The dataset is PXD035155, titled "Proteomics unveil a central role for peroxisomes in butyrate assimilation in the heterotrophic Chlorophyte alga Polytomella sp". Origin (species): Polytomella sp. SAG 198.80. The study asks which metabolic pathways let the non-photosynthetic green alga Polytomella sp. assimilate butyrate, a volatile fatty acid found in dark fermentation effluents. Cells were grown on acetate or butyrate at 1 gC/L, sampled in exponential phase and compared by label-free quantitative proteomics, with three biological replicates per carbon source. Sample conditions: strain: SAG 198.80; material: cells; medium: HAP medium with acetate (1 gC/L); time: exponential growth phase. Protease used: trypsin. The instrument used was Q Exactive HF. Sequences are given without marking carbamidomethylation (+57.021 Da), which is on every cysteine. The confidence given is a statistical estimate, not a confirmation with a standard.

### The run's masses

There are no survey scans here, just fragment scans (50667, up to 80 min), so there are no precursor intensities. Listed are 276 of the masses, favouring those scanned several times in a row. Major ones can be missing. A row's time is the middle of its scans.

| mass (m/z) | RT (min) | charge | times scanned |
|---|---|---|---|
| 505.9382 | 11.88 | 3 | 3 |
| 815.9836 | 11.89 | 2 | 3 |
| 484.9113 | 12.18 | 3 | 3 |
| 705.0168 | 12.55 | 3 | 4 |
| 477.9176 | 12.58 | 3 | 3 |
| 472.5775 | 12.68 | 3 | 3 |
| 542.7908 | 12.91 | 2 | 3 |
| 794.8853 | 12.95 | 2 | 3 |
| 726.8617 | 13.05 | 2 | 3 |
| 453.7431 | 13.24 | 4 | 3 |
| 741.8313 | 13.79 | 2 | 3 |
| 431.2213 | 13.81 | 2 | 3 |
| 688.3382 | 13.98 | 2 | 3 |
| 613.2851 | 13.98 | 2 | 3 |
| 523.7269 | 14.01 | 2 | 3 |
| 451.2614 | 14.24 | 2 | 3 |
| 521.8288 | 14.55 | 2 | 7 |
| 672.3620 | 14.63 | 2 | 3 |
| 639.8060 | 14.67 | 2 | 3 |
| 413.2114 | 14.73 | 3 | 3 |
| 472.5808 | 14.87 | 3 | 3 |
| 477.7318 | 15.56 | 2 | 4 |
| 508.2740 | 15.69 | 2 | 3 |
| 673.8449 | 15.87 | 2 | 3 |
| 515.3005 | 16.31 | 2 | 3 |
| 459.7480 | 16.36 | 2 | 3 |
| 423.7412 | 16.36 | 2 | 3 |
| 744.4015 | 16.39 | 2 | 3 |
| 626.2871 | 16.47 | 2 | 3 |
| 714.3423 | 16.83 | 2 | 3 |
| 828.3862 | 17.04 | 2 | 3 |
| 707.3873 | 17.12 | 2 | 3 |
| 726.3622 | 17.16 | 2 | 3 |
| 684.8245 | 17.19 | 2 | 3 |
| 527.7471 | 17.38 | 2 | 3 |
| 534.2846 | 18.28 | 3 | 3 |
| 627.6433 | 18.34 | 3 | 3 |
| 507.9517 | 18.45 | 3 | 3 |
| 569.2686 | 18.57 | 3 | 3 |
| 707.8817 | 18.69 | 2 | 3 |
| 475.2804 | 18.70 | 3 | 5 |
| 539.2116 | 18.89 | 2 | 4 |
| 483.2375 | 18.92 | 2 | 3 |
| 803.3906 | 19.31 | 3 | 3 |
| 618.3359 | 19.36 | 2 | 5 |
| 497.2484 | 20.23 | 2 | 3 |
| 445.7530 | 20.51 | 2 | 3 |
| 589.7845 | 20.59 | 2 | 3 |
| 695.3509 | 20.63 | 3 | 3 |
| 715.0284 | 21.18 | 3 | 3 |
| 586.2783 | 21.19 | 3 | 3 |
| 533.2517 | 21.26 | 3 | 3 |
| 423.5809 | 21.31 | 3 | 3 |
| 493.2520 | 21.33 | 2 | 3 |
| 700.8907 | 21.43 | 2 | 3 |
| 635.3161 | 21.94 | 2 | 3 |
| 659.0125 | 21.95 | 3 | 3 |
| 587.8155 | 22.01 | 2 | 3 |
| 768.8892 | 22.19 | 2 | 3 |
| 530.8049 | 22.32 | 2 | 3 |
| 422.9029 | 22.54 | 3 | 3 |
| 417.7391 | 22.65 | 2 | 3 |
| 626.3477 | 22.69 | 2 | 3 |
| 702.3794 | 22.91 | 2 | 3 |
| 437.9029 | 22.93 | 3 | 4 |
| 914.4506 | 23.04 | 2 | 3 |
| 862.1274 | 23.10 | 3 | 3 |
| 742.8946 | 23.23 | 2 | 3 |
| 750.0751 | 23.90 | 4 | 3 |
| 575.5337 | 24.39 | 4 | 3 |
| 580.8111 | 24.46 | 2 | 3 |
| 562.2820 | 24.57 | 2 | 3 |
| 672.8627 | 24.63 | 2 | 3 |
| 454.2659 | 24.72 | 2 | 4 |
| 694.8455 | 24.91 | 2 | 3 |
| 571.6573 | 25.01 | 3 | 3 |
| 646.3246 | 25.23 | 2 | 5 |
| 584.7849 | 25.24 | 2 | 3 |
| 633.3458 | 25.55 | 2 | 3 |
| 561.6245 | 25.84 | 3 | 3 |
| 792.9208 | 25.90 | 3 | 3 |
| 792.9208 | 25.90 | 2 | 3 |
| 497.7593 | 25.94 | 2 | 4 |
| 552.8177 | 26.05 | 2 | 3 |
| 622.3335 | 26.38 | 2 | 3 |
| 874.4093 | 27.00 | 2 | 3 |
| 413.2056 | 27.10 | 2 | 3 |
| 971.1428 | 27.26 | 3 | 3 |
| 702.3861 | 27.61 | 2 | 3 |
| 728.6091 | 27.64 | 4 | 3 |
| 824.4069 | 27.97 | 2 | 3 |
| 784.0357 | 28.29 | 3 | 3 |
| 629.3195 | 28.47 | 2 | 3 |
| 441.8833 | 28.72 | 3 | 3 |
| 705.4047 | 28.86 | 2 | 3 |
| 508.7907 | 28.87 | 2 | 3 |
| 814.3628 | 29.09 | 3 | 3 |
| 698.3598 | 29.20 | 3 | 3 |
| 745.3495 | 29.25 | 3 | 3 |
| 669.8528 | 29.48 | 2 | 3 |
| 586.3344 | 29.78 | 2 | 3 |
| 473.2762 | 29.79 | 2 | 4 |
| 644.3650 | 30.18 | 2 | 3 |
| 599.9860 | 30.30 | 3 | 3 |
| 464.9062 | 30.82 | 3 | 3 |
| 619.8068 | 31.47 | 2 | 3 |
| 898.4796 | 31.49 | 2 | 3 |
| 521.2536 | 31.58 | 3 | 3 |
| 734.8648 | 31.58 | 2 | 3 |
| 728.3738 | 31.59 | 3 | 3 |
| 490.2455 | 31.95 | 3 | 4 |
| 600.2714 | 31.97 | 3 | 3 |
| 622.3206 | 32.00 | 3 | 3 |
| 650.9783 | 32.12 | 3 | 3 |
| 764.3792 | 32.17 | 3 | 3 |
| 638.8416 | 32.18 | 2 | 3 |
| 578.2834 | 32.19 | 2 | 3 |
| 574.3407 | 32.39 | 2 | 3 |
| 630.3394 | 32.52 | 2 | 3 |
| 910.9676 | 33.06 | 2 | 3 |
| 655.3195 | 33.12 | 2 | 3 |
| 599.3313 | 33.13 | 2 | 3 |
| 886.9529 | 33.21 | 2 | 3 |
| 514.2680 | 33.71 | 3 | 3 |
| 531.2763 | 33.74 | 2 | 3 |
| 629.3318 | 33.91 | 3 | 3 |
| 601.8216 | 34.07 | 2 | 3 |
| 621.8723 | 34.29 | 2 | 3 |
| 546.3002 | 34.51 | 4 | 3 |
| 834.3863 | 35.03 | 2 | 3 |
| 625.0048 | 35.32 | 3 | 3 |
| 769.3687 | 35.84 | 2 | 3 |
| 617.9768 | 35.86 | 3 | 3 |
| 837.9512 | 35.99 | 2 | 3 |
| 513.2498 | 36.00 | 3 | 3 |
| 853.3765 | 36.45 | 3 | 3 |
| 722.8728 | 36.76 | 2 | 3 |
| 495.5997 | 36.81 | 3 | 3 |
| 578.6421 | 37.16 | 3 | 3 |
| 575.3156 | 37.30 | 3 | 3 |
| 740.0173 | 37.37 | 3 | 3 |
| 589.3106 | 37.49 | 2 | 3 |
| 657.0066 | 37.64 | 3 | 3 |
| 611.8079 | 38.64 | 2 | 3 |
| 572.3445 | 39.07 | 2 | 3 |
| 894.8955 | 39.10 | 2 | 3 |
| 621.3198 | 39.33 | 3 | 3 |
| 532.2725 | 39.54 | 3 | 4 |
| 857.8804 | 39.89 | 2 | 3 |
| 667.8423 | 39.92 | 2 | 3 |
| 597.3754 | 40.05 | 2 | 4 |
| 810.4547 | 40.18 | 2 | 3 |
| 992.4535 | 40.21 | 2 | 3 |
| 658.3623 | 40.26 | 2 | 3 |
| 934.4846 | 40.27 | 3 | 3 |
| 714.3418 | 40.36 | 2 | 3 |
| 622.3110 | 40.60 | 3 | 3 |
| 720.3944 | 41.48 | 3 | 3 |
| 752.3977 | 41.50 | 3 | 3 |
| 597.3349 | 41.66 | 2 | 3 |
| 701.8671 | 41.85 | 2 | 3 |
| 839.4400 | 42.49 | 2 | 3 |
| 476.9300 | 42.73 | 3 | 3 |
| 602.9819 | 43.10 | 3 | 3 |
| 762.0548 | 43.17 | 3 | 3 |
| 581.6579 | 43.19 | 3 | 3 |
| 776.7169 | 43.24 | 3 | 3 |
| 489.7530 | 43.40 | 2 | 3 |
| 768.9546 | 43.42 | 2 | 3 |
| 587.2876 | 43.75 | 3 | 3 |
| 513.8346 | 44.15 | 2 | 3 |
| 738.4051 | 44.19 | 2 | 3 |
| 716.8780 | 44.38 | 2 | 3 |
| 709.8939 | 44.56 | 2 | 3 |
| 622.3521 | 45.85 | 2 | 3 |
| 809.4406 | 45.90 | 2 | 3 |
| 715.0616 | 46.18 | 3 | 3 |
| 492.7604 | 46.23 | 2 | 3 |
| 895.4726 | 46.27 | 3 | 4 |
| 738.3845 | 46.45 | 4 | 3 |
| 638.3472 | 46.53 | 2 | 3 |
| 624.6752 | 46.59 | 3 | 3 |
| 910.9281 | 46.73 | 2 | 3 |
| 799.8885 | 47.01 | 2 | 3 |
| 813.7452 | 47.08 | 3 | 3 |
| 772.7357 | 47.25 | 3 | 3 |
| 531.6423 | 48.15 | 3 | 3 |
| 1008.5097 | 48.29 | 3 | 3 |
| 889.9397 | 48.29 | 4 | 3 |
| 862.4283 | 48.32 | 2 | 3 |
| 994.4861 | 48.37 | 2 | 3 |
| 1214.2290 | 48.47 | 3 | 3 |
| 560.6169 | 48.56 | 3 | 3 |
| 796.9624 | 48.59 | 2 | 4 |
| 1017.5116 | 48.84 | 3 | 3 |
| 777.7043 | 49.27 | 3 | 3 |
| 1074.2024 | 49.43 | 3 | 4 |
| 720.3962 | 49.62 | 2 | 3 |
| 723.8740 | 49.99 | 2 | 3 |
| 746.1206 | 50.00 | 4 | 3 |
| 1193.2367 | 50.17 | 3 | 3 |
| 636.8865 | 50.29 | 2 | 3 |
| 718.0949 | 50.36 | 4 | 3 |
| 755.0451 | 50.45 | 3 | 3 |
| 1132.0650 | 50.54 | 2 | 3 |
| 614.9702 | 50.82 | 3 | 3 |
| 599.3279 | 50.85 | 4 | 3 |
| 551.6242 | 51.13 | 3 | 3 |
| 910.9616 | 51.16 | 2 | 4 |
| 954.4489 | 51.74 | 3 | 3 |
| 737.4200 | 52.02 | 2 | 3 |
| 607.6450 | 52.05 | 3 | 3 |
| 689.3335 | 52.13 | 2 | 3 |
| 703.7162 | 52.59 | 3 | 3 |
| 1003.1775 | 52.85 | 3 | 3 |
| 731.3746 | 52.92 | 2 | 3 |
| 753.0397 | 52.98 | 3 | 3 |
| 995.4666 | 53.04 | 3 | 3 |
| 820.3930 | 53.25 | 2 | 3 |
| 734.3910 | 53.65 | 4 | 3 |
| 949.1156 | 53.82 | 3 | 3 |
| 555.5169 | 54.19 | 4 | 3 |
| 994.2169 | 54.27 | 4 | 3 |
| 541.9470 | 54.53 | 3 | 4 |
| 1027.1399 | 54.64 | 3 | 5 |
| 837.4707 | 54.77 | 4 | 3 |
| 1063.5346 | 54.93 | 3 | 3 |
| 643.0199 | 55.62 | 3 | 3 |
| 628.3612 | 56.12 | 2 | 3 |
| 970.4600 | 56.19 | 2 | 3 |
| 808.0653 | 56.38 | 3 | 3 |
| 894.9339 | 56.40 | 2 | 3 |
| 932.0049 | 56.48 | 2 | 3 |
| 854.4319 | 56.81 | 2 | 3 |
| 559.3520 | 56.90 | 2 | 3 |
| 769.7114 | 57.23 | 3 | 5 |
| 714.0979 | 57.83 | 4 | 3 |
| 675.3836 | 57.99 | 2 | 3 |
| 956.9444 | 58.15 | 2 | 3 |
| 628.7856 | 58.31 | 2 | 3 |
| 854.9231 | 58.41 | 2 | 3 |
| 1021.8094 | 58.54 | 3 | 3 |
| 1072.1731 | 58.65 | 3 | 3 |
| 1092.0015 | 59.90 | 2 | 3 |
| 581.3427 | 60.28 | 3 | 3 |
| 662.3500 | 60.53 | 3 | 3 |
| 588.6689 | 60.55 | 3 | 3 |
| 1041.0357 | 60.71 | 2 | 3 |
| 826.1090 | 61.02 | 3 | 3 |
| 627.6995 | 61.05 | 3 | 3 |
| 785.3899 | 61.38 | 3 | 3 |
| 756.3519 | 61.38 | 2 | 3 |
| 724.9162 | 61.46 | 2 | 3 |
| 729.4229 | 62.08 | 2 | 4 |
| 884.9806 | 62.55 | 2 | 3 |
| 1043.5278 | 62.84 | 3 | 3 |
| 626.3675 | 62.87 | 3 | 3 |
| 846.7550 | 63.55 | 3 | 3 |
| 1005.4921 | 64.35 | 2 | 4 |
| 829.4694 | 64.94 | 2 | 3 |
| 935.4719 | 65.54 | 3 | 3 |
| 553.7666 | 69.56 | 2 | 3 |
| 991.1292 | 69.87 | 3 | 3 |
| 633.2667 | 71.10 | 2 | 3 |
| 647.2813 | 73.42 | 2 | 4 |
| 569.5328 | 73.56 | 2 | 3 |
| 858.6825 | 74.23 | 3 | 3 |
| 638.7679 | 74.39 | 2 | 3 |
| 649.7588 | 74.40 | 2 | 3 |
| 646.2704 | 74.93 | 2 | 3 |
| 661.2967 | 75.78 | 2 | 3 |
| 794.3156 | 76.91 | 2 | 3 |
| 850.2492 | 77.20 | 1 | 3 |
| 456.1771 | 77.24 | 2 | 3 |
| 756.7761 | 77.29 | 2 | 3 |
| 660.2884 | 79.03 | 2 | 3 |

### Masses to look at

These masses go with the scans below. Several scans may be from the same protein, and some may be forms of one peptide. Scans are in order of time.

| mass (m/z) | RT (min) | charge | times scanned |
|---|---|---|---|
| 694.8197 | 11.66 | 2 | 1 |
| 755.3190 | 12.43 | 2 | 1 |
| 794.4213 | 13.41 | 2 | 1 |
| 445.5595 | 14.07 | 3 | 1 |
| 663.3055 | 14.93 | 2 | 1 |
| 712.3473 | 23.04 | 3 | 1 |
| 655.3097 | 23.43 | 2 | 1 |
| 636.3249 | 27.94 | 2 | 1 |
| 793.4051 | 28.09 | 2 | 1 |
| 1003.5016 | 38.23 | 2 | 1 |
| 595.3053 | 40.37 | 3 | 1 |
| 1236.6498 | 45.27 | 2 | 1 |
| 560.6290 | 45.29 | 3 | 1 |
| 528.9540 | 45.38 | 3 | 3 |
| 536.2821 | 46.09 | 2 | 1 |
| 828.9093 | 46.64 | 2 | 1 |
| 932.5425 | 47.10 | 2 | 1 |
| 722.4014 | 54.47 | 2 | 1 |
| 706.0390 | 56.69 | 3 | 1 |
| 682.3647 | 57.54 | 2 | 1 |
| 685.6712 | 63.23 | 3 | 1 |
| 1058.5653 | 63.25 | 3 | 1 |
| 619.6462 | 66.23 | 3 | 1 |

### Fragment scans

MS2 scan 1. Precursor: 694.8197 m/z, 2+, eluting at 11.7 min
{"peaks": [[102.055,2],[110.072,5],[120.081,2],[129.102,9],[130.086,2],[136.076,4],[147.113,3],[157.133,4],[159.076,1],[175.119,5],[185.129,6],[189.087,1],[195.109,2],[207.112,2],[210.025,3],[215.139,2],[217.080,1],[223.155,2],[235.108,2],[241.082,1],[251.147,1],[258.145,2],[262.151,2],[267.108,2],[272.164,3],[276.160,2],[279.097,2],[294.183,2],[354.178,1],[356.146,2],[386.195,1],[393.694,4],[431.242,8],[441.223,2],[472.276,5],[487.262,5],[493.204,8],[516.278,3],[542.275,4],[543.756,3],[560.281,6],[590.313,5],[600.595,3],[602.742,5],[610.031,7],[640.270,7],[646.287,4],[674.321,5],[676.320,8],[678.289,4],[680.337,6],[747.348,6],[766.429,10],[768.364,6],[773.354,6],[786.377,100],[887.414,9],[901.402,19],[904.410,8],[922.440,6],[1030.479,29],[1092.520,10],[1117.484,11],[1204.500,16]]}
Top candidate: IASSEDPEEHFK, very high, 99%
Source protein: Clathrin heavy chain (PPAR00522_LOCUS12783, A0A7S0V4E8, Polytomella parva)
Fragment matches:
immonium E	102.055
immonium H	110.072
immonium F	120.081
y1-18	129.102
y1-17	130.086
y1	147.113
a2	157.133
AS internal	159.076
b2	185.129
SE-28 internal	189.087
SE internal	217.080
EH internal	267.108
b3	272.164
y2	294.183
PEE internal	356.146
y6^2	393.694
y3	431.242
PEEH internal	493.204
y4-18	542.275
y4	560.281
PEEHF internal	640.270
y6-18	768.364
y6	786.377
y7	901.402
y9	1117.484
y10	1204.500

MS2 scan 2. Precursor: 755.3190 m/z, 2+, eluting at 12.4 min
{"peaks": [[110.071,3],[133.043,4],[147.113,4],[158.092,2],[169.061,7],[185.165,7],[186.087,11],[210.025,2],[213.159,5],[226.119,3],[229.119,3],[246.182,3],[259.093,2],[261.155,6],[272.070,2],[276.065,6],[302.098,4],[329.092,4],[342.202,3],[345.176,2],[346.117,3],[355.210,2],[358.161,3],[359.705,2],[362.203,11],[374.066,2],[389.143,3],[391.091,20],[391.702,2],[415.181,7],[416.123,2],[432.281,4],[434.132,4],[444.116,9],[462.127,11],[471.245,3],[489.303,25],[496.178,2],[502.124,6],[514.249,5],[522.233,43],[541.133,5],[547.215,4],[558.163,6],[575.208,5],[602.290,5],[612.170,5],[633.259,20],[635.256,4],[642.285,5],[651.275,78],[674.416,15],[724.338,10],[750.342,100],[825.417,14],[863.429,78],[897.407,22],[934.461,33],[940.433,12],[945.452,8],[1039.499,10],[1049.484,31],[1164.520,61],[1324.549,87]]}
Top candidate: GQCDDALVECTNK, very high, 99%
Source protein: Clathrin heavy chain (PPAR00522_LOCUS12783, A0A7S0V4E8, Polytomella parva)
Fragment matches:
immonium C(cam)	133.043
y1	147.113
a2	158.092
b2-17	169.061
LV-28 internal	185.165
b2	186.087
LV internal	213.159
VE internal	229.119
y2	261.155
CD internal	276.065
DDA internal	302.098
b3-17	329.092
LVE internal	342.202
y3-17	345.176
b3	346.117
y3	362.203
CDD internal	391.091
DDAL internal	415.181
b4-17	444.116
CDDA internal	462.127
y4	522.233
b5-18	558.163
y5-18	633.259
y5	651.275
y6	750.342
y7	863.429
y8	934.461
y9	1049.484
y10	1164.520
y11	1324.549

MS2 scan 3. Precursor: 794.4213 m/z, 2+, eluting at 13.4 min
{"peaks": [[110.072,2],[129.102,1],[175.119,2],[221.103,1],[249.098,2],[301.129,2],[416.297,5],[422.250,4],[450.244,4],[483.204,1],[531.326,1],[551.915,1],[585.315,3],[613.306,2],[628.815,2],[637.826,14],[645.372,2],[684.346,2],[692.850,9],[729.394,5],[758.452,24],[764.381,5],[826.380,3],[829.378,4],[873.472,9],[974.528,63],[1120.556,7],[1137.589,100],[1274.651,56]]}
Top candidate: ALQHYTDLNDIKR as its M+1 isotope, very high, 99%
Source protein: Clathrin heavy chain (PPAR00522_LOCUS12783, A0A7S0V4E8, Polytomella parva)
Fragment matches:
immonium H	110.072
y1	175.119
HY internal	301.129
y3	416.297
a4	422.250
b4	450.244
y4	531.326
a5	585.315
b5	613.306
y10-18^2	628.815
y10^2	637.826
y5	645.372
y11-18^2	692.850
y6	758.452
b7	829.378
y7	873.472
y8	974.528
y9-17	1120.556
y9	1137.589
y10	1274.651

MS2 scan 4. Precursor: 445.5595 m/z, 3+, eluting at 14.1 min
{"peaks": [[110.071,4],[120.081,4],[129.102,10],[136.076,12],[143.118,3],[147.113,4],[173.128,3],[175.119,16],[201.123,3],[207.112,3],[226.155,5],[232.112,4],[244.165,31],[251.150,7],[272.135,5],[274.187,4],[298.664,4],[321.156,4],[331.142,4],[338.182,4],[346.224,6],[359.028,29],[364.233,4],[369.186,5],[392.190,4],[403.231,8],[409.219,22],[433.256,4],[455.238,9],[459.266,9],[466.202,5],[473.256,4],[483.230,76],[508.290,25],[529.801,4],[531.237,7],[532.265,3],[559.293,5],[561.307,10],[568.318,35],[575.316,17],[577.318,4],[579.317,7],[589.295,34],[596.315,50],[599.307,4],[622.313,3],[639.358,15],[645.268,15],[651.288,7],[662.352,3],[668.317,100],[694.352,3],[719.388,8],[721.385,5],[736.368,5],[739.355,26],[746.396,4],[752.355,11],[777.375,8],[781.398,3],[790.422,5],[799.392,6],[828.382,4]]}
Top candidate: RDPNLACVAYR, very high, 99%
Source protein: Clathrin heavy chain (PPAR00522_LOCUS12783, A0A7S0V4E8, Polytomella parva)
Fragment matches:
immonium Y	136.076
y1	175.119
b2	272.135
b5^2	298.664
y2-17	321.156
ACV internal	331.142
y2	338.182
b3	369.186
y3-17	392.190
y3	409.219
a4	455.238
b4-17	466.202
b4	483.230
y4	508.290
y9^2	532.265
a5	568.318
b5	596.315
y5-17	651.288
y5	668.317
y6	739.355

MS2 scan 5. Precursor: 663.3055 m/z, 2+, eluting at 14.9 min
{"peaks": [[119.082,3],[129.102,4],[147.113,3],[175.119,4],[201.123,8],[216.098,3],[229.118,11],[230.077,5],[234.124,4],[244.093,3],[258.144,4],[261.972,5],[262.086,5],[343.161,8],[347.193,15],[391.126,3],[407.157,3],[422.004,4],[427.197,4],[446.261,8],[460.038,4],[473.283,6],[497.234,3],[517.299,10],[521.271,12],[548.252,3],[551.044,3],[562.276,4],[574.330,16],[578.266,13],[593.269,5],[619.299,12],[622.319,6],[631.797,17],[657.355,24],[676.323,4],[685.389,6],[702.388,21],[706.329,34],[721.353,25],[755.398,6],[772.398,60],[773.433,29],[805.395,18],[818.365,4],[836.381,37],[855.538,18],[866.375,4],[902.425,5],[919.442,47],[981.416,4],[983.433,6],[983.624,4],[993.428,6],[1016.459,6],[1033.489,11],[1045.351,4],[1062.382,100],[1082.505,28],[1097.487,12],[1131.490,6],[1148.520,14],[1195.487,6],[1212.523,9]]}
Top candidate: LDNFDGM[Oxidation]AVAEK, very high, 99%
Source protein: Clathrin heavy chain (PPAR00522_LOCUS12783, A0A7S0V4E8, Polytomella parva)
Fragment matches:
y1-18	129.102
y1	147.113
a2	201.123
b2	229.118
y2-18	258.144
b3	343.161
y3	347.193
DGM[Oxidation]A internal	391.126
y4	446.261
y5	517.299
y7-64	657.355
y7	721.353
y8-18	818.365
y8	836.381
y10-64	1033.489
y10	1097.487
y11-64	1148.520
y11-17	1195.487
y11	1212.523

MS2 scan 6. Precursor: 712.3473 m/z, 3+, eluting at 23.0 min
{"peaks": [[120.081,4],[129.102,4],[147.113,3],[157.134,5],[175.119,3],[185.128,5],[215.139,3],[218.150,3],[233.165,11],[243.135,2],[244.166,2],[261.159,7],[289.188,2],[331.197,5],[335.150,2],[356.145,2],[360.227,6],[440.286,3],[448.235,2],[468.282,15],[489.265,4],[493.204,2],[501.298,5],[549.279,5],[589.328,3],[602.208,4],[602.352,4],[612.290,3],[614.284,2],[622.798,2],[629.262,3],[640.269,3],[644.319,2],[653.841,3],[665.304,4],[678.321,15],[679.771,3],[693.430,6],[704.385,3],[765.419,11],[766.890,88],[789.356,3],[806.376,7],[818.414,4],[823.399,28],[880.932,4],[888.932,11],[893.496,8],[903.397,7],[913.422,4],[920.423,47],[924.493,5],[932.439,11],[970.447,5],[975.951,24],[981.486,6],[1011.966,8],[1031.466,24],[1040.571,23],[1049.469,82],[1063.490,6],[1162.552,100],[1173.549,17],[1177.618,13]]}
Relative to scan 1, this peptide measures about 746.40 Da heavier. Shared peaks include that scan's b2 and y1. Shifted by that mass, divided by the ion's charge: scan 1's y2 to 1040.571 (y9 here), y3 to 1177.618 (y10 here), y6^2 to 766.890 (y13^2 here).
Top candidate: IASSEDPEEHFKYIEAAAK, very high, 99%
Source protein: Clathrin heavy chain (PPAR00522_LOCUS12783, A0A7S0V4E8, Polytomella parva)
Fragment matches:
immonium F	120.081
y1-18	129.102
y1	147.113
a2	157.134
b2	185.128
y2	218.150
a3	244.166
y3	289.188
PEE internal	356.145
y4	360.227
y5	489.265
PEEH internal	493.204
y10^2	589.328
y6	602.352
PEEHF internal	640.269
y11^2	653.841
y7	765.419
y13^2	766.890
y15^2	888.932
y8	893.496
y16^2	932.439
y17^2	975.951
y9	1040.571
y10	1177.618
Probably mixed in: FIIENQETICR, 2+, precursor 711.85. Ions: y1 175.119, b2 261.159, y2 335.150, y3 448.235, y4 549.279, y5 678.321, y7 920.423, y8 1049.469, y9 1162.552

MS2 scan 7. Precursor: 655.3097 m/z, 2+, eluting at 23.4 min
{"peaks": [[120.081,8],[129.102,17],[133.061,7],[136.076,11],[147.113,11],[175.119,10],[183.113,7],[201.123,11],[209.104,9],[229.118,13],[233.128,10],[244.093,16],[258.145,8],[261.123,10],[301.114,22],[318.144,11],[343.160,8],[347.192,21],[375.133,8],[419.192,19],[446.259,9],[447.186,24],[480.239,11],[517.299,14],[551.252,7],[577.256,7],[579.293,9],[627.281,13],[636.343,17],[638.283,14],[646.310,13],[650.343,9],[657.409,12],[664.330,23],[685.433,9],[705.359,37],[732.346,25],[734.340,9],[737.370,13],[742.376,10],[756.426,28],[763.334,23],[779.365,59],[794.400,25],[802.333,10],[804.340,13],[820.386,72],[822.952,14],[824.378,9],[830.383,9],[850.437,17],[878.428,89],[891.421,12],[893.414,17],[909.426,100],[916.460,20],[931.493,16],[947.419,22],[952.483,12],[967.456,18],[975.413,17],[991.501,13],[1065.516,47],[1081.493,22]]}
Relative to scan 5, this peptide measures about 15.99 Da lighter. Recurring here: scan 5's b2, b3, y1, y3, y4 and y5. Shifted by that mass: that scan's y7 to 705.359, y8 to 820.386, y10 to 1081.493.
Top candidate: LDNFDGMAVAEK, very high, 99%
Source protein: Clathrin heavy chain (PPAR00522_LOCUS12783, A0A7S0V4E8, Polytomella parva)
Fragment matches:
immonium F	120.081
y1-18	129.102
y1	147.113
a2	201.123
b2	229.118
y2-18	258.145
b3	343.160
y3	347.192
DGMA internal	375.133
y4	446.259
y5	517.299
y7	705.359
y8	820.386
y9	967.456
y10	1081.493

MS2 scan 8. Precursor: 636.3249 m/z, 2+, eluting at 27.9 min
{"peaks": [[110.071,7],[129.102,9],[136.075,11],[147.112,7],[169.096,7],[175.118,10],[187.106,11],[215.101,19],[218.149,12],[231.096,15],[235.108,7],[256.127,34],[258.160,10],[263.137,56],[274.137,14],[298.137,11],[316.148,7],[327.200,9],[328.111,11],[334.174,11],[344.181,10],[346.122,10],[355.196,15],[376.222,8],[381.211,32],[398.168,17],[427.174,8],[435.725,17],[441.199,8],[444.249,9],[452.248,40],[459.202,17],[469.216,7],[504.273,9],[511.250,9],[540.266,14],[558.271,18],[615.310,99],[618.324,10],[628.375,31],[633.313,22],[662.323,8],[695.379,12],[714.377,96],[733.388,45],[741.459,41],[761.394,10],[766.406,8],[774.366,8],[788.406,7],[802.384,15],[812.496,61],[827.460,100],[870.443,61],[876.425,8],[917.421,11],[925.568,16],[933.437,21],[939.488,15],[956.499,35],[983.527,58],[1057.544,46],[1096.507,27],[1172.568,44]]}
Top candidate: VDTELVYAYAK, very high, 99%
Source protein: Clathrin heavy chain (PPAR00522_LOCUS12783, A0A7S0V4E8, Polytomella parva)
Fragment matches:
y1-18	129.102
immonium Y	136.075
y1	147.112
a2	187.106
b2	215.101
y2	218.149
TE internal	231.096
YA internal	235.108
VY internal	263.137
b3-18	298.137
b3	316.148
DTE-18 internal	328.111
VYA internal	334.174
TEL internal	344.181
DTE internal	346.122
LVY internal	376.222
y3	381.211
YAY internal	398.168
y4	452.248
DTEL internal	459.202
b5-18	540.266
b5	558.271
y5	615.310
y6	714.377
y7	827.460
y8	956.499
y9	1057.544
y10	1172.568

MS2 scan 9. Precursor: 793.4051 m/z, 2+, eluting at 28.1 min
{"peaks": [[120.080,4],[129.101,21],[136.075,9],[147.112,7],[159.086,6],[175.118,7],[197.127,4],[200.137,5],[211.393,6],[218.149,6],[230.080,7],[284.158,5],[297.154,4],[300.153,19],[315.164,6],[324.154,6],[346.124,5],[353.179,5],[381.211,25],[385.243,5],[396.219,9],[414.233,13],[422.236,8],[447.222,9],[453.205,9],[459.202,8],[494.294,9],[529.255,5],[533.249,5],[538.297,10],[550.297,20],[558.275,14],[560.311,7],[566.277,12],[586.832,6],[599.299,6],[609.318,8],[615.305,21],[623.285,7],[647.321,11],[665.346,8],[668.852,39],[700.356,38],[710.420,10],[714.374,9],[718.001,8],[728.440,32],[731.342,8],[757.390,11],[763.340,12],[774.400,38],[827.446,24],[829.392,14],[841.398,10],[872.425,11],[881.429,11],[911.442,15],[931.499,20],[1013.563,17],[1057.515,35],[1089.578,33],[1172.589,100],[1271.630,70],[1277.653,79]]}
Relative to scan 8, the neutral mass is about 314.16 Da heavier. The peaks in common include that scan's y1, y2, y3, y5, y6, y7 and y10. Shifted by that mass: scan 8's b2 to 529.255 (b5 here), b5 to 872.425 (b8 here).
Top candidate: DAKVDTELVYAYAK, very high, 99%
Source protein: Clathrin heavy chain (PPAR00522_LOCUS12783, A0A7S0V4E8, Polytomella parva)
Fragment matches:
y1-18	129.101
immonium Y	136.075
y1	147.112
y2-18	200.137
y2	218.149
b3-18	297.154
b3	315.164
DTE internal	346.124
y3	381.211
b4-18	396.219
b4	414.233
DTEL internal	459.202
b5	529.255
y5	615.305
y6	714.374
y7	827.446
b8	872.425
y10	1172.589
y11	1271.630

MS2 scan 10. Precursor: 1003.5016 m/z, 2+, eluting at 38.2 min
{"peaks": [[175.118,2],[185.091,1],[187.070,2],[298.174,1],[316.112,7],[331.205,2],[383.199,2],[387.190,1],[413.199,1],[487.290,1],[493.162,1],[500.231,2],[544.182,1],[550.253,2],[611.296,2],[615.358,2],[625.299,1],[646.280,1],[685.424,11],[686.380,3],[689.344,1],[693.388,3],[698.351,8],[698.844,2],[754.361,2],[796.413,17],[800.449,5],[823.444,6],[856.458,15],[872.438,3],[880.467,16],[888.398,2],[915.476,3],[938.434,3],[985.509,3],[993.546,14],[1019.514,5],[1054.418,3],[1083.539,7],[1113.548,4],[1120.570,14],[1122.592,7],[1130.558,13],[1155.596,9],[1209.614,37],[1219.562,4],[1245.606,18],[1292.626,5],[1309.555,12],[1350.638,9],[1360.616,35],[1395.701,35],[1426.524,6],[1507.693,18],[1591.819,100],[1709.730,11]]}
Top candidate: ADEVPVWSELGHAQLAAGR, very high, 99%
Source protein: Clathrin heavy chain (PPAR00522_LOCUS12783, A0A7S0V4E8, Polytomella parva)
Fragment matches:
y1	175.118
b2	187.070
b3	316.112
y5	487.290
b6	611.296
y6	615.358
y7	686.380
y13-18^2	689.344
y13^2	698.351
y15^2	796.413
y8	823.444
y9	880.467
y10	993.546
y11	1122.592
y12	1209.614
y13	1395.701
y15	1591.819

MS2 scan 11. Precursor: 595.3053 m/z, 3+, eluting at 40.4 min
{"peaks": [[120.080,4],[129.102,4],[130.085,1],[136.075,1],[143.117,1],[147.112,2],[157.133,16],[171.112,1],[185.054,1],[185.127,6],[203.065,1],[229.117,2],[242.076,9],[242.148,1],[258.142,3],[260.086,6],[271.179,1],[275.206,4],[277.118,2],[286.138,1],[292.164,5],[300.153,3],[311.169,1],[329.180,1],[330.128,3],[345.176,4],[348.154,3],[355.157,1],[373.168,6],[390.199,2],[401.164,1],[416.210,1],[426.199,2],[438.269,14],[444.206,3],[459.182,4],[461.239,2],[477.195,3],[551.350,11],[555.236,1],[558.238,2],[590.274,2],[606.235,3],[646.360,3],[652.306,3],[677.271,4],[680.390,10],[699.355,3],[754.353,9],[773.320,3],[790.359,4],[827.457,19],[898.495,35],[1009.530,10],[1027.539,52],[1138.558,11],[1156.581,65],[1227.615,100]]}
Top candidate: ALDSGLAEEAFEIYKK, very high, 99%
Source protein: Clathrin heavy chain (PPAR00522_LOCUS12783, A0A7S0V4E8, Polytomella parva)
Fragment matches:
immonium F	120.080
y1-18	129.102
y1-17	130.085
immonium Y	136.075
GL-28 internal	143.117
y1	147.112
a2	157.133
GL internal	171.112
DS-18 internal	185.054
b2	185.127
DS internal	203.065
LD internal	229.117
DSG-18 internal	242.076
GLA internal	242.148
SGL internal	258.142
DSG internal	260.086
y2	275.206
FE internal	277.118
YK internal	292.164
b3	300.153
SGLA internal	329.180
AEE internal	330.128
EAF internal	348.154
LDSG internal	373.168
FEI internal	390.199
AEEA internal	401.164
a5	416.210
b5-18	426.199
y3	438.269
b5	444.206
AFEI internal	461.239
EEAF internal	477.195
y4	551.350
y5	680.390
y6	827.457
y7	898.495
y8-18	1009.530
y8	1027.539
y9	1156.581
y10	1227.615

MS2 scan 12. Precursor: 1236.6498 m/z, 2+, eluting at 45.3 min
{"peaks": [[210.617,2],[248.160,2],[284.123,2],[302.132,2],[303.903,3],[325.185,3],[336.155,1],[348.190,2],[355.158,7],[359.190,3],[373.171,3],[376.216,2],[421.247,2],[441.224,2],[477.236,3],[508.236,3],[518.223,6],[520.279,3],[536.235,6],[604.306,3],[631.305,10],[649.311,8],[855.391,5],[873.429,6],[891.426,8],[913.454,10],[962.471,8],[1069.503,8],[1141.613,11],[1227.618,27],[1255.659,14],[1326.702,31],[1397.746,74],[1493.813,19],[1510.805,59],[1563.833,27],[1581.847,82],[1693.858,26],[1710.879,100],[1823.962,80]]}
Top candidate: EATAYLLEALAANRPEQAALQTK, very high, 99%
Source protein: Clathrin heavy chain (PPAR00522_LOCUS12783, A0A7S0V4E8, Polytomella parva)
Fragment matches:
y2	248.160
b3-18	284.123
b3	302.132
TAY internal	336.155
AYL internal	348.190
b4-18	355.158
y3-17	359.190
b4	373.171
y3	376.216
a5	508.236
b5-18	518.223
b5	536.235
b6-18	631.305
b6	649.311
b8-18	873.429
b8	891.426
b9	962.471
y10	1141.613
precursor-18^2	1227.618
y11	1255.659
y12	1326.702
y13	1397.746
y14-17	1493.813
y14	1510.805
y15-18	1563.833
y15	1581.847
y16-17	1693.858
y16	1710.879
y17	1823.962

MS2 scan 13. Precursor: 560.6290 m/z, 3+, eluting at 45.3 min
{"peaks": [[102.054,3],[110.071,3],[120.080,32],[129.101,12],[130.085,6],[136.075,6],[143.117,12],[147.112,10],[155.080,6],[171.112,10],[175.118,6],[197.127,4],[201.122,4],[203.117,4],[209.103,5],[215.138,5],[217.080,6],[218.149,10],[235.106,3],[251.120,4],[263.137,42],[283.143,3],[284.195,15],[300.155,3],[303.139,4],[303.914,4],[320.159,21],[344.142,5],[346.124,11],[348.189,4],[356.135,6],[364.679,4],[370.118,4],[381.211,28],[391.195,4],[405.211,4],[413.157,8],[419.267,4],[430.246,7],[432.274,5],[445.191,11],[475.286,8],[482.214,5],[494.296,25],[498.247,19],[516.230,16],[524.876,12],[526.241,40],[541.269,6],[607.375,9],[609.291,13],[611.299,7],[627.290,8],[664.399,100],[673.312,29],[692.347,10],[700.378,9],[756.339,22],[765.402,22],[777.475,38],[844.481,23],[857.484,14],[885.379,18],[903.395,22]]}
Top candidate: AHM[Oxidation]GIFTELGILYAK, very high, 99%
Source protein: Clathrin heavy chain (PPAR00522_LOCUS12783, A0A7S0V4E8, Polytomella parva)
Fragment matches:
immonium E	102.054
immonium H	110.071
immonium F	120.080
y1-18	129.101
y1-17	130.085
immonium Y	136.075
GI-28 internal	143.117
y1	147.112
GI internal	171.112
y2-17	201.122
b2	209.103
y2	218.149
YA internal	235.106
LGI internal	284.195
ELG internal	300.155
LYA internal	348.189
b3	356.135
y3	381.211
b4	413.157
y4	494.296
a5	498.247
b5	526.241
y5	607.375
y6	664.399
b6	673.312
b7-18	756.339
y7	777.475
b8-18	885.379
b8	903.395

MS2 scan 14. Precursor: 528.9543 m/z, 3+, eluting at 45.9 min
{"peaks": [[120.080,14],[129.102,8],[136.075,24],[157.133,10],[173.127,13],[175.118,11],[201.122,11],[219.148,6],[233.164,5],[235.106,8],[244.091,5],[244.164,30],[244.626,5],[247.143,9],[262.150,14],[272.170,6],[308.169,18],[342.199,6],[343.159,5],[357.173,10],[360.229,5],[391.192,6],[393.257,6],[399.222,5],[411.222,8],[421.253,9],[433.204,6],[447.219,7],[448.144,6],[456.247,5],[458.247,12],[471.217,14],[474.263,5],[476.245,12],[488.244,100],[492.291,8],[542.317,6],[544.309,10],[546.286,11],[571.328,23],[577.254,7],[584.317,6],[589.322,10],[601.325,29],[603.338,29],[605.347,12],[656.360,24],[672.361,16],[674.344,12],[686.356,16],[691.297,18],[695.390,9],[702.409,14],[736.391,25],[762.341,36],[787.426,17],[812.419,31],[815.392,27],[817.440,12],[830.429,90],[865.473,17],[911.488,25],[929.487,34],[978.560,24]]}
Top candidate: SLIDQVVGTALPESR, very high, 99%
Source protein: Clathrin heavy chain (PPAR00522_LOCUS12783, A0A7S0V4E8, Polytomella parva)
Fragment matches:
a2	173.127
y1	175.118
b2	201.122
DQ internal	244.091
y4^2	244.626
y2	262.150
LID internal	342.199
DQV internal	343.159
IDQ internal	357.173
y3	391.192
b4-18	411.222
y9-18^2	456.247
y4-17	471.217
y4	488.244
y5	601.325
b6	656.360
y6	672.361
y8-18	812.419
y8	830.429
y9-18	911.488

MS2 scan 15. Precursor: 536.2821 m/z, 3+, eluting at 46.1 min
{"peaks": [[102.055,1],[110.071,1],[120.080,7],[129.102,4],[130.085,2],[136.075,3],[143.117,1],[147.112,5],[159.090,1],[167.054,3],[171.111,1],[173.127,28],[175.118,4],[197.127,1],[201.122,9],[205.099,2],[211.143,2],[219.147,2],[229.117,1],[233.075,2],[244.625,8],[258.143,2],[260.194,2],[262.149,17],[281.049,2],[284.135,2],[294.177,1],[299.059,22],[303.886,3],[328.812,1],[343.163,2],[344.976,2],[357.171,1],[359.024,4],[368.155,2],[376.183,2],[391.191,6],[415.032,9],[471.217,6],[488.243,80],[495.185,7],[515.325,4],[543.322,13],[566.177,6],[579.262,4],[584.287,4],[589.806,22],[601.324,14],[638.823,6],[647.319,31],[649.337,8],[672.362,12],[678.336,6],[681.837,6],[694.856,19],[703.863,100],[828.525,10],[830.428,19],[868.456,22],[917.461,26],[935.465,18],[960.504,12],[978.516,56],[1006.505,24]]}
Compared with scan 14, the neutral mass is about 21.98 Da heavier. Recurring here: scan 14's y1, y2, y3, y4, y4^2, y5, y6 and y8. Moved by the same mass: that scan's b6 to 678.336.
Top candidate: SLIDQVVGTALPESR with a sodium ion in place of a proton (+21.982 Da); the site is not settled, high, 90%
Source protein: Clathrin heavy chain (PPAR00522_LOCUS12783, A0A7S0V4E8, Polytomella parva)
Fragment matches:
immonium E	102.055
a2	173.127
y1	175.118
b2	201.122
LP internal	211.143
y4^2	244.625
VGT internal	258.143
y2	262.149
y3	391.191
y4-17	471.217
y4	488.243
y5	601.324
y12^2	647.319
y6	672.362
b6	678.336
y13-18^2	694.856
y13^2	703.863
y8	830.428
b9-18	917.461
b9	935.465
a10	978.516
b10	1006.505

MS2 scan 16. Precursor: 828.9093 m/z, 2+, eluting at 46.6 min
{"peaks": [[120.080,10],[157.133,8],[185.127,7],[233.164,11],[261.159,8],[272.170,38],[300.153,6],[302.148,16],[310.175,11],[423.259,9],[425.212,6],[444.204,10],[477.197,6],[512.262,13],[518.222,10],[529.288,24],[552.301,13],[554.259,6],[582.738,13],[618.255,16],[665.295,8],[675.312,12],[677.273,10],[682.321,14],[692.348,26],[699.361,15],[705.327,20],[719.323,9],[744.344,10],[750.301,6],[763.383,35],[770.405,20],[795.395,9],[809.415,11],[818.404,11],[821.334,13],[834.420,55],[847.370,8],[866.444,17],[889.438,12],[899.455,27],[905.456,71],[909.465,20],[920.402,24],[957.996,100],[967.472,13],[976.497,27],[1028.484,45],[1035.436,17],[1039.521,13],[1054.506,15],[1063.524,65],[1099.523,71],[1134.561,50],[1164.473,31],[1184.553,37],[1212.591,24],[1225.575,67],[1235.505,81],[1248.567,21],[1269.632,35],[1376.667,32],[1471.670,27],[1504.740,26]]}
Top candidate: ALDSGLAEEAFEIYK as its M+1 isotope, very high, 99%
Source protein: Clathrin heavy chain (PPAR00522_LOCUS12783, A0A7S0V4E8, Polytomella parva)
Fragment matches:
immonium F	120.080
a2	157.133
b2	185.127
b3	300.153
y2	310.175
y3	423.259
b5	444.204
EEAF internal	477.197
y4	552.301
y5	699.361
y6	770.405
y7	899.455
y8	1028.484
y9	1099.523
y10	1212.591
y11	1269.632
y13	1471.670

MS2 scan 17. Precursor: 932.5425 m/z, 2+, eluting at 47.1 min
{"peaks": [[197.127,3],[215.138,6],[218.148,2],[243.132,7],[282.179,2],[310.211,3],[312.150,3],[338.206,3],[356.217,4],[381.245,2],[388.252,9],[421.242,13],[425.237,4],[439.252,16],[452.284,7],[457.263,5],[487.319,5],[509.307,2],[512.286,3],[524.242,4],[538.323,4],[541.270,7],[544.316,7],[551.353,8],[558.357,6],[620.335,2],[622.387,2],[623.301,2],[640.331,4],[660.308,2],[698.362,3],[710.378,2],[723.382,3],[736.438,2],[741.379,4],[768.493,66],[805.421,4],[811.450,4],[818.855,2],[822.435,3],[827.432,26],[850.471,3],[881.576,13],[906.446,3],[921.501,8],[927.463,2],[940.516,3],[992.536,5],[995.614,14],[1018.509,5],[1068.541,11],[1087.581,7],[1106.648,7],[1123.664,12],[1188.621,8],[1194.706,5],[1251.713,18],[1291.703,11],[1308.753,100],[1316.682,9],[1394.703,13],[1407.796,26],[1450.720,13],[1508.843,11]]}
Top candidate: ELLTVGGAQNLPLAVAVAK, very high, 99%
Source protein: Clathrin heavy chain (PPAR00522_LOCUS12783, A0A7S0V4E8, Polytomella parva)
Fragment matches:
a2	215.138
y2	218.148
b2	243.132
PLA internal	282.179
b3-18	338.206
b3	356.217
PLAV internal	381.245
y4	388.252
b4-18	439.252
PLAVA internal	452.284
b4	457.263
y5	487.319
b5-18	538.323
PLAVAV internal	551.353
y6	558.357
y8	768.493
y9	881.576
y10	995.614
y11-17	1106.648
y11	1123.664
y12	1194.706
y14	1308.753

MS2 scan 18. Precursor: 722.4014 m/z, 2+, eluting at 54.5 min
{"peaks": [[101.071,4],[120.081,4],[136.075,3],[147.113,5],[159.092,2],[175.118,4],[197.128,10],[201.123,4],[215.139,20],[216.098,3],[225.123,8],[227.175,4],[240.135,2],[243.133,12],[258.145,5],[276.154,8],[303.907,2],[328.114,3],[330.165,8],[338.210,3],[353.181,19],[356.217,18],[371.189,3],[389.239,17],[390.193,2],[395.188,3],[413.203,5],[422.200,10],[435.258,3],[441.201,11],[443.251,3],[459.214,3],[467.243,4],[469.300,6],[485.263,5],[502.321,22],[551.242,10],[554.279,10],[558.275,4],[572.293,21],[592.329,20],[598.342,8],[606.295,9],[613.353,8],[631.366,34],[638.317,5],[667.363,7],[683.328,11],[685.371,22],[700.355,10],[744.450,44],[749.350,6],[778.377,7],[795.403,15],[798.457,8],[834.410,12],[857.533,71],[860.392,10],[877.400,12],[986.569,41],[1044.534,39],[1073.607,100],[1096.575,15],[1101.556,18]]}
Top candidate: ELQSELIELLEK, very high, 99%
Source protein: Clathrin heavy chain (PPAR00522_LOCUS12783, A0A7S0V4E8, Polytomella parva)
Fragment matches:
immonium Q	101.071
y1	147.113
a2	215.139
QS internal	216.098
b2-18	225.123
LI internal	227.175
b2	243.133
y2-18	258.145
y2	276.154
SEL internal	330.165
ELI-18 internal	338.210
b3-18	353.181
ELI internal	356.217
b3	371.189
y3	389.239
b4-17	441.201
SELI internal	443.251
LIEL internal	469.300
ELIE internal	485.263
y4	502.321
y10-18^2	592.329
y5-18	613.353
y5	631.366
b6-17	683.328
b6	700.355
y6	744.450
y7	857.533
y8	986.569
y9	1073.607

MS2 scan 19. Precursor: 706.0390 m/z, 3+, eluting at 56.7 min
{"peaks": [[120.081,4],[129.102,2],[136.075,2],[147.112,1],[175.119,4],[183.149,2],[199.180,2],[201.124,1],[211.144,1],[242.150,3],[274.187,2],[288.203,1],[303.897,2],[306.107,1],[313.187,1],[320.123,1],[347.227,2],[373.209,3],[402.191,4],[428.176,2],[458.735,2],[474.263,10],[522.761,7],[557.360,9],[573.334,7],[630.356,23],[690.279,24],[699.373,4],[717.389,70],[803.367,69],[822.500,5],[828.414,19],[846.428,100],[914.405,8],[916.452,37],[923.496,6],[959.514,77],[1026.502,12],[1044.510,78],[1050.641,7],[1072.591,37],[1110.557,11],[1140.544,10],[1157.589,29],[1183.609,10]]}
Top candidate: KGCTNELLQLLESGVGLER, very high, 99%
Source protein: Clathrin heavy chain (PPAR00522_LOCUS12783, A0A7S0V4E8, Polytomella parva)
Fragment matches:
y1	175.119
LQ internal	242.150
b7^2	402.191
b8^2	458.735
y4	474.263
b9^2	522.761
y5	573.334
y6	630.356
b6	690.279
y7-18	699.373
y7	717.389
b7	803.367
y8-18	828.414
y8	846.428
b8	916.452
y9	959.514
b9-18	1026.502
b9	1044.510
y10	1072.591
b10	1157.589
y11-17	1183.609

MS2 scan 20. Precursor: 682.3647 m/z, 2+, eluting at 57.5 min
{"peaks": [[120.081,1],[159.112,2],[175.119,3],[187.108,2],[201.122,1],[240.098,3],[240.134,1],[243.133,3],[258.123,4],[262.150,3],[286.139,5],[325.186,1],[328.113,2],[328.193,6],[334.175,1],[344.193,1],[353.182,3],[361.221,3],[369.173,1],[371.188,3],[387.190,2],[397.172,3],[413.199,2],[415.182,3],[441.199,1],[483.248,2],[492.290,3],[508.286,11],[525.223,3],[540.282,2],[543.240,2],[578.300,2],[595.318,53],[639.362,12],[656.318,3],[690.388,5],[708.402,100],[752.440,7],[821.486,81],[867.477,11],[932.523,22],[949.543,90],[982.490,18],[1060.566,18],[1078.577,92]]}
Top candidate: GDIEQLLSFVSR, very high, 99%
Source protein: Clathrin heavy chain (PPAR00522_LOCUS12783, A0A7S0V4E8, Polytomella parva)
Fragment matches:
immonium F	120.081
VS-28 internal	159.112
y1	175.119
VS internal	187.108
LS internal	201.122
IE internal	243.133
y2	262.150
b3	286.139
SFV internal	334.175
y3-17	344.193
y3	361.221
b4-18	397.172
b4	415.182
y4	508.286
b5	543.240
y5	595.318
b6	656.318
y6-18	690.388
y6	708.402
y7	821.486
y8-17	932.523
y8	949.543
y9	1078.577

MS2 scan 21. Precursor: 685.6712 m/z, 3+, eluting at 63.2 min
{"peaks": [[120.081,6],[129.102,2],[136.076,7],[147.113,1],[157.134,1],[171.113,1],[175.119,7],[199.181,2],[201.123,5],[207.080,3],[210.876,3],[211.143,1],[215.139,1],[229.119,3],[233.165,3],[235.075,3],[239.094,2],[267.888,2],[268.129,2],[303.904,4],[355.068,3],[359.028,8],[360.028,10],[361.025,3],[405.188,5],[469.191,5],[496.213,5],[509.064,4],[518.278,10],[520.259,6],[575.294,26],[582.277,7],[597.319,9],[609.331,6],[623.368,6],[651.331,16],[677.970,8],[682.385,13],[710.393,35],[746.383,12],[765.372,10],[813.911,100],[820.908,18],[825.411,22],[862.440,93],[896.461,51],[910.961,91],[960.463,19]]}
Top candidate: M[Oxidation]SPPPLDVNAVADLFFQR plus a sodium ion in place of a proton (+21.982 Da), site not determined, low, 40%; or something unlisted, low, 60%
Source protein: Clathrin heavy chain (PPAR00522_LOCUS12783, A0A7S0V4E8, Polytomella parva), if the peptide is right
Fragment matches:
immonium F	120.081
AV internal	171.113
y1	175.119
DL-28 internal	201.123
a2	207.080
PL internal	211.143
DL internal	229.119
b2	235.075
b3-64	268.129
y15^3	575.294
y4	597.319
y5	710.393
y14^2	813.911
y6	825.411
y15^2	862.440
y7	896.461
y16^2	910.961

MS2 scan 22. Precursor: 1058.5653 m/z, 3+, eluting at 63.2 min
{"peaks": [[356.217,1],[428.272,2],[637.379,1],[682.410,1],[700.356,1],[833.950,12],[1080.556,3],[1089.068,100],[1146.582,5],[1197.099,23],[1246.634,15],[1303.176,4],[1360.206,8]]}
Top candidate: LLEVNLVTDPQVADAILAAGSLTYYDRPR, high, 90%
Source protein: Clathrin heavy chain (PPAR00522_LOCUS12783, A0A7S0V4E8, Polytomella parva)
Fragment matches:
b3	356.217
y3	428.272
b6	682.410
y15^2	833.950
y20-17^2	1080.556
y20^2	1089.068
y21^2	1146.582
y22^2	1197.099
y23^2	1246.634
y24^2	1303.176
y25^2	1360.206

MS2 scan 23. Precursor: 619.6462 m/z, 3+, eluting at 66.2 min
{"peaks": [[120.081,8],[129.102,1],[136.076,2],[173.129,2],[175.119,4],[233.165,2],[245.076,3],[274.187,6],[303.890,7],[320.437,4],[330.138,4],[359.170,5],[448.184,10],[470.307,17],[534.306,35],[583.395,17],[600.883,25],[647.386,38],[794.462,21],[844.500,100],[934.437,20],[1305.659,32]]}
Top candidate: SGNAYDELVNFLLM[Oxidation]VR, high, 90%
Source protein: Clathrin heavy chain (PPAR00522_LOCUS12783, A0A7S0V4E8, Polytomella parva)
Fragment matches:
immonium F	120.081
immonium Y	136.076
y1	175.119
y2	274.187
b4	330.138
y4-64	470.307
y4	534.306
y5-64	583.395
y5	647.386
y6	794.462
y7-64	844.500

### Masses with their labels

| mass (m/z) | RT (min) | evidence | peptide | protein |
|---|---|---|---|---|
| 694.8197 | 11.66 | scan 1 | IASSEDPEEHFK | Clathrin heavy chain (A0A7S0V4E8) |
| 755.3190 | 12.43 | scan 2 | GQCDDALVECTNK | Clathrin heavy chain (A0A7S0V4E8) |
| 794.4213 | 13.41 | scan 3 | ALQHYTDLNDIKR as its M+1 isotope | Clathrin heavy chain (A0A7S0V4E8) |
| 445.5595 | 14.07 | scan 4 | RDPNLACVAYR | Clathrin heavy chain (A0A7S0V4E8) |
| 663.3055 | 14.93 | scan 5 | LDNFDGM[Oxidation]AVAEK | Clathrin heavy chain (A0A7S0V4E8) |
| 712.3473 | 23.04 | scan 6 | IASSEDPEEHFKYIEAAAK | Clathrin heavy chain (A0A7S0V4E8) |
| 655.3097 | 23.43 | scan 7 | LDNFDGMAVAEK | Clathrin heavy chain (A0A7S0V4E8) |
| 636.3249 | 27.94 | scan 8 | VDTELVYAYAK | Clathrin heavy chain (A0A7S0V4E8) |
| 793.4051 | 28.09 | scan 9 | DAKVDTELVYAYAK | Clathrin heavy chain (A0A7S0V4E8) |
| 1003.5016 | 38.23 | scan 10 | ADEVPVWSELGHAQLAAGR | Clathrin heavy chain (A0A7S0V4E8) |
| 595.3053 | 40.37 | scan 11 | ALDSGLAEEAFEIYKK | Clathrin heavy chain (A0A7S0V4E8) |
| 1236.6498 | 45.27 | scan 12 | EATAYLLEALAANRPEQAALQTK | Clathrin heavy chain (A0A7S0V4E8) |
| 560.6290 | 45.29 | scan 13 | AHM[Oxidation]GIFTELGILYAK | Clathrin heavy chain (A0A7S0V4E8) |
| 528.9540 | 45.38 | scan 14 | SLIDQVVGTALPESR | Clathrin heavy chain (A0A7S0V4E8) |
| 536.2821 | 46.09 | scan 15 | SLIDQVVGTALPESR and a sodium ion in place of a proton (+21.982 Da), position not fixed by the fragments | Clathrin heavy chain (A0A7S0V4E8) |
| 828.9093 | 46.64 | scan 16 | ALDSGLAEEAFEIYK as its M+1 isotope | Clathrin heavy chain (A0A7S0V4E8) |
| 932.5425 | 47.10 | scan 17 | ELLTVGGAQNLPLAVAVAK | Clathrin heavy chain (A0A7S0V4E8) |
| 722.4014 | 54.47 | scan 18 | ELQSELIELLEK | Clathrin heavy chain (A0A7S0V4E8) |
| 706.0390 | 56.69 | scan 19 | KGCTNELLQLLESGVGLER | Clathrin heavy chain (A0A7S0V4E8) |
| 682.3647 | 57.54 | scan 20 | GDIEQLLSFVSR | Clathrin heavy chain (A0A7S0V4E8) |
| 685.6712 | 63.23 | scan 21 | M[Oxidation]SPPPLDVNAVADLFFQR with a sodium ion in place of a proton (+21.982 Da) (unlocalised) (only a guess) | Clathrin heavy chain (A0A7S0V4E8), if the peptide is right |
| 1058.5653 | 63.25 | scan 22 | LLEVNLVTDPQVADAILAAGSLTYYDRPR | Clathrin heavy chain (A0A7S0V4E8) |
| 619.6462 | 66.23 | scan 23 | SGNAYDELVNFLLM[Oxidation]VR | Clathrin heavy chain (A0A7S0V4E8) |

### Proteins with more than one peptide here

- Scans 1, 2, 3, 4, 5, 6, 7, 8, 9, 10, 11, 12, 13, 14, 15, 16, 17, 18, 19, 20, 22 and 23: 20 peptides of Clathrin heavy chain (PPAR00522_LOCUS12783, A0A7S0V4E8, Polytomella parva). These scans cover residues 502-513, 567-618, 632-644, 675-693, 725-743, 918-928, 930-942, 975-989, 1005-1016, 1053-1080, 1108-1126, 1152-1167, 1172-1185 and 1299-1332 of its 1679 residues. Scan 21 may belong here too.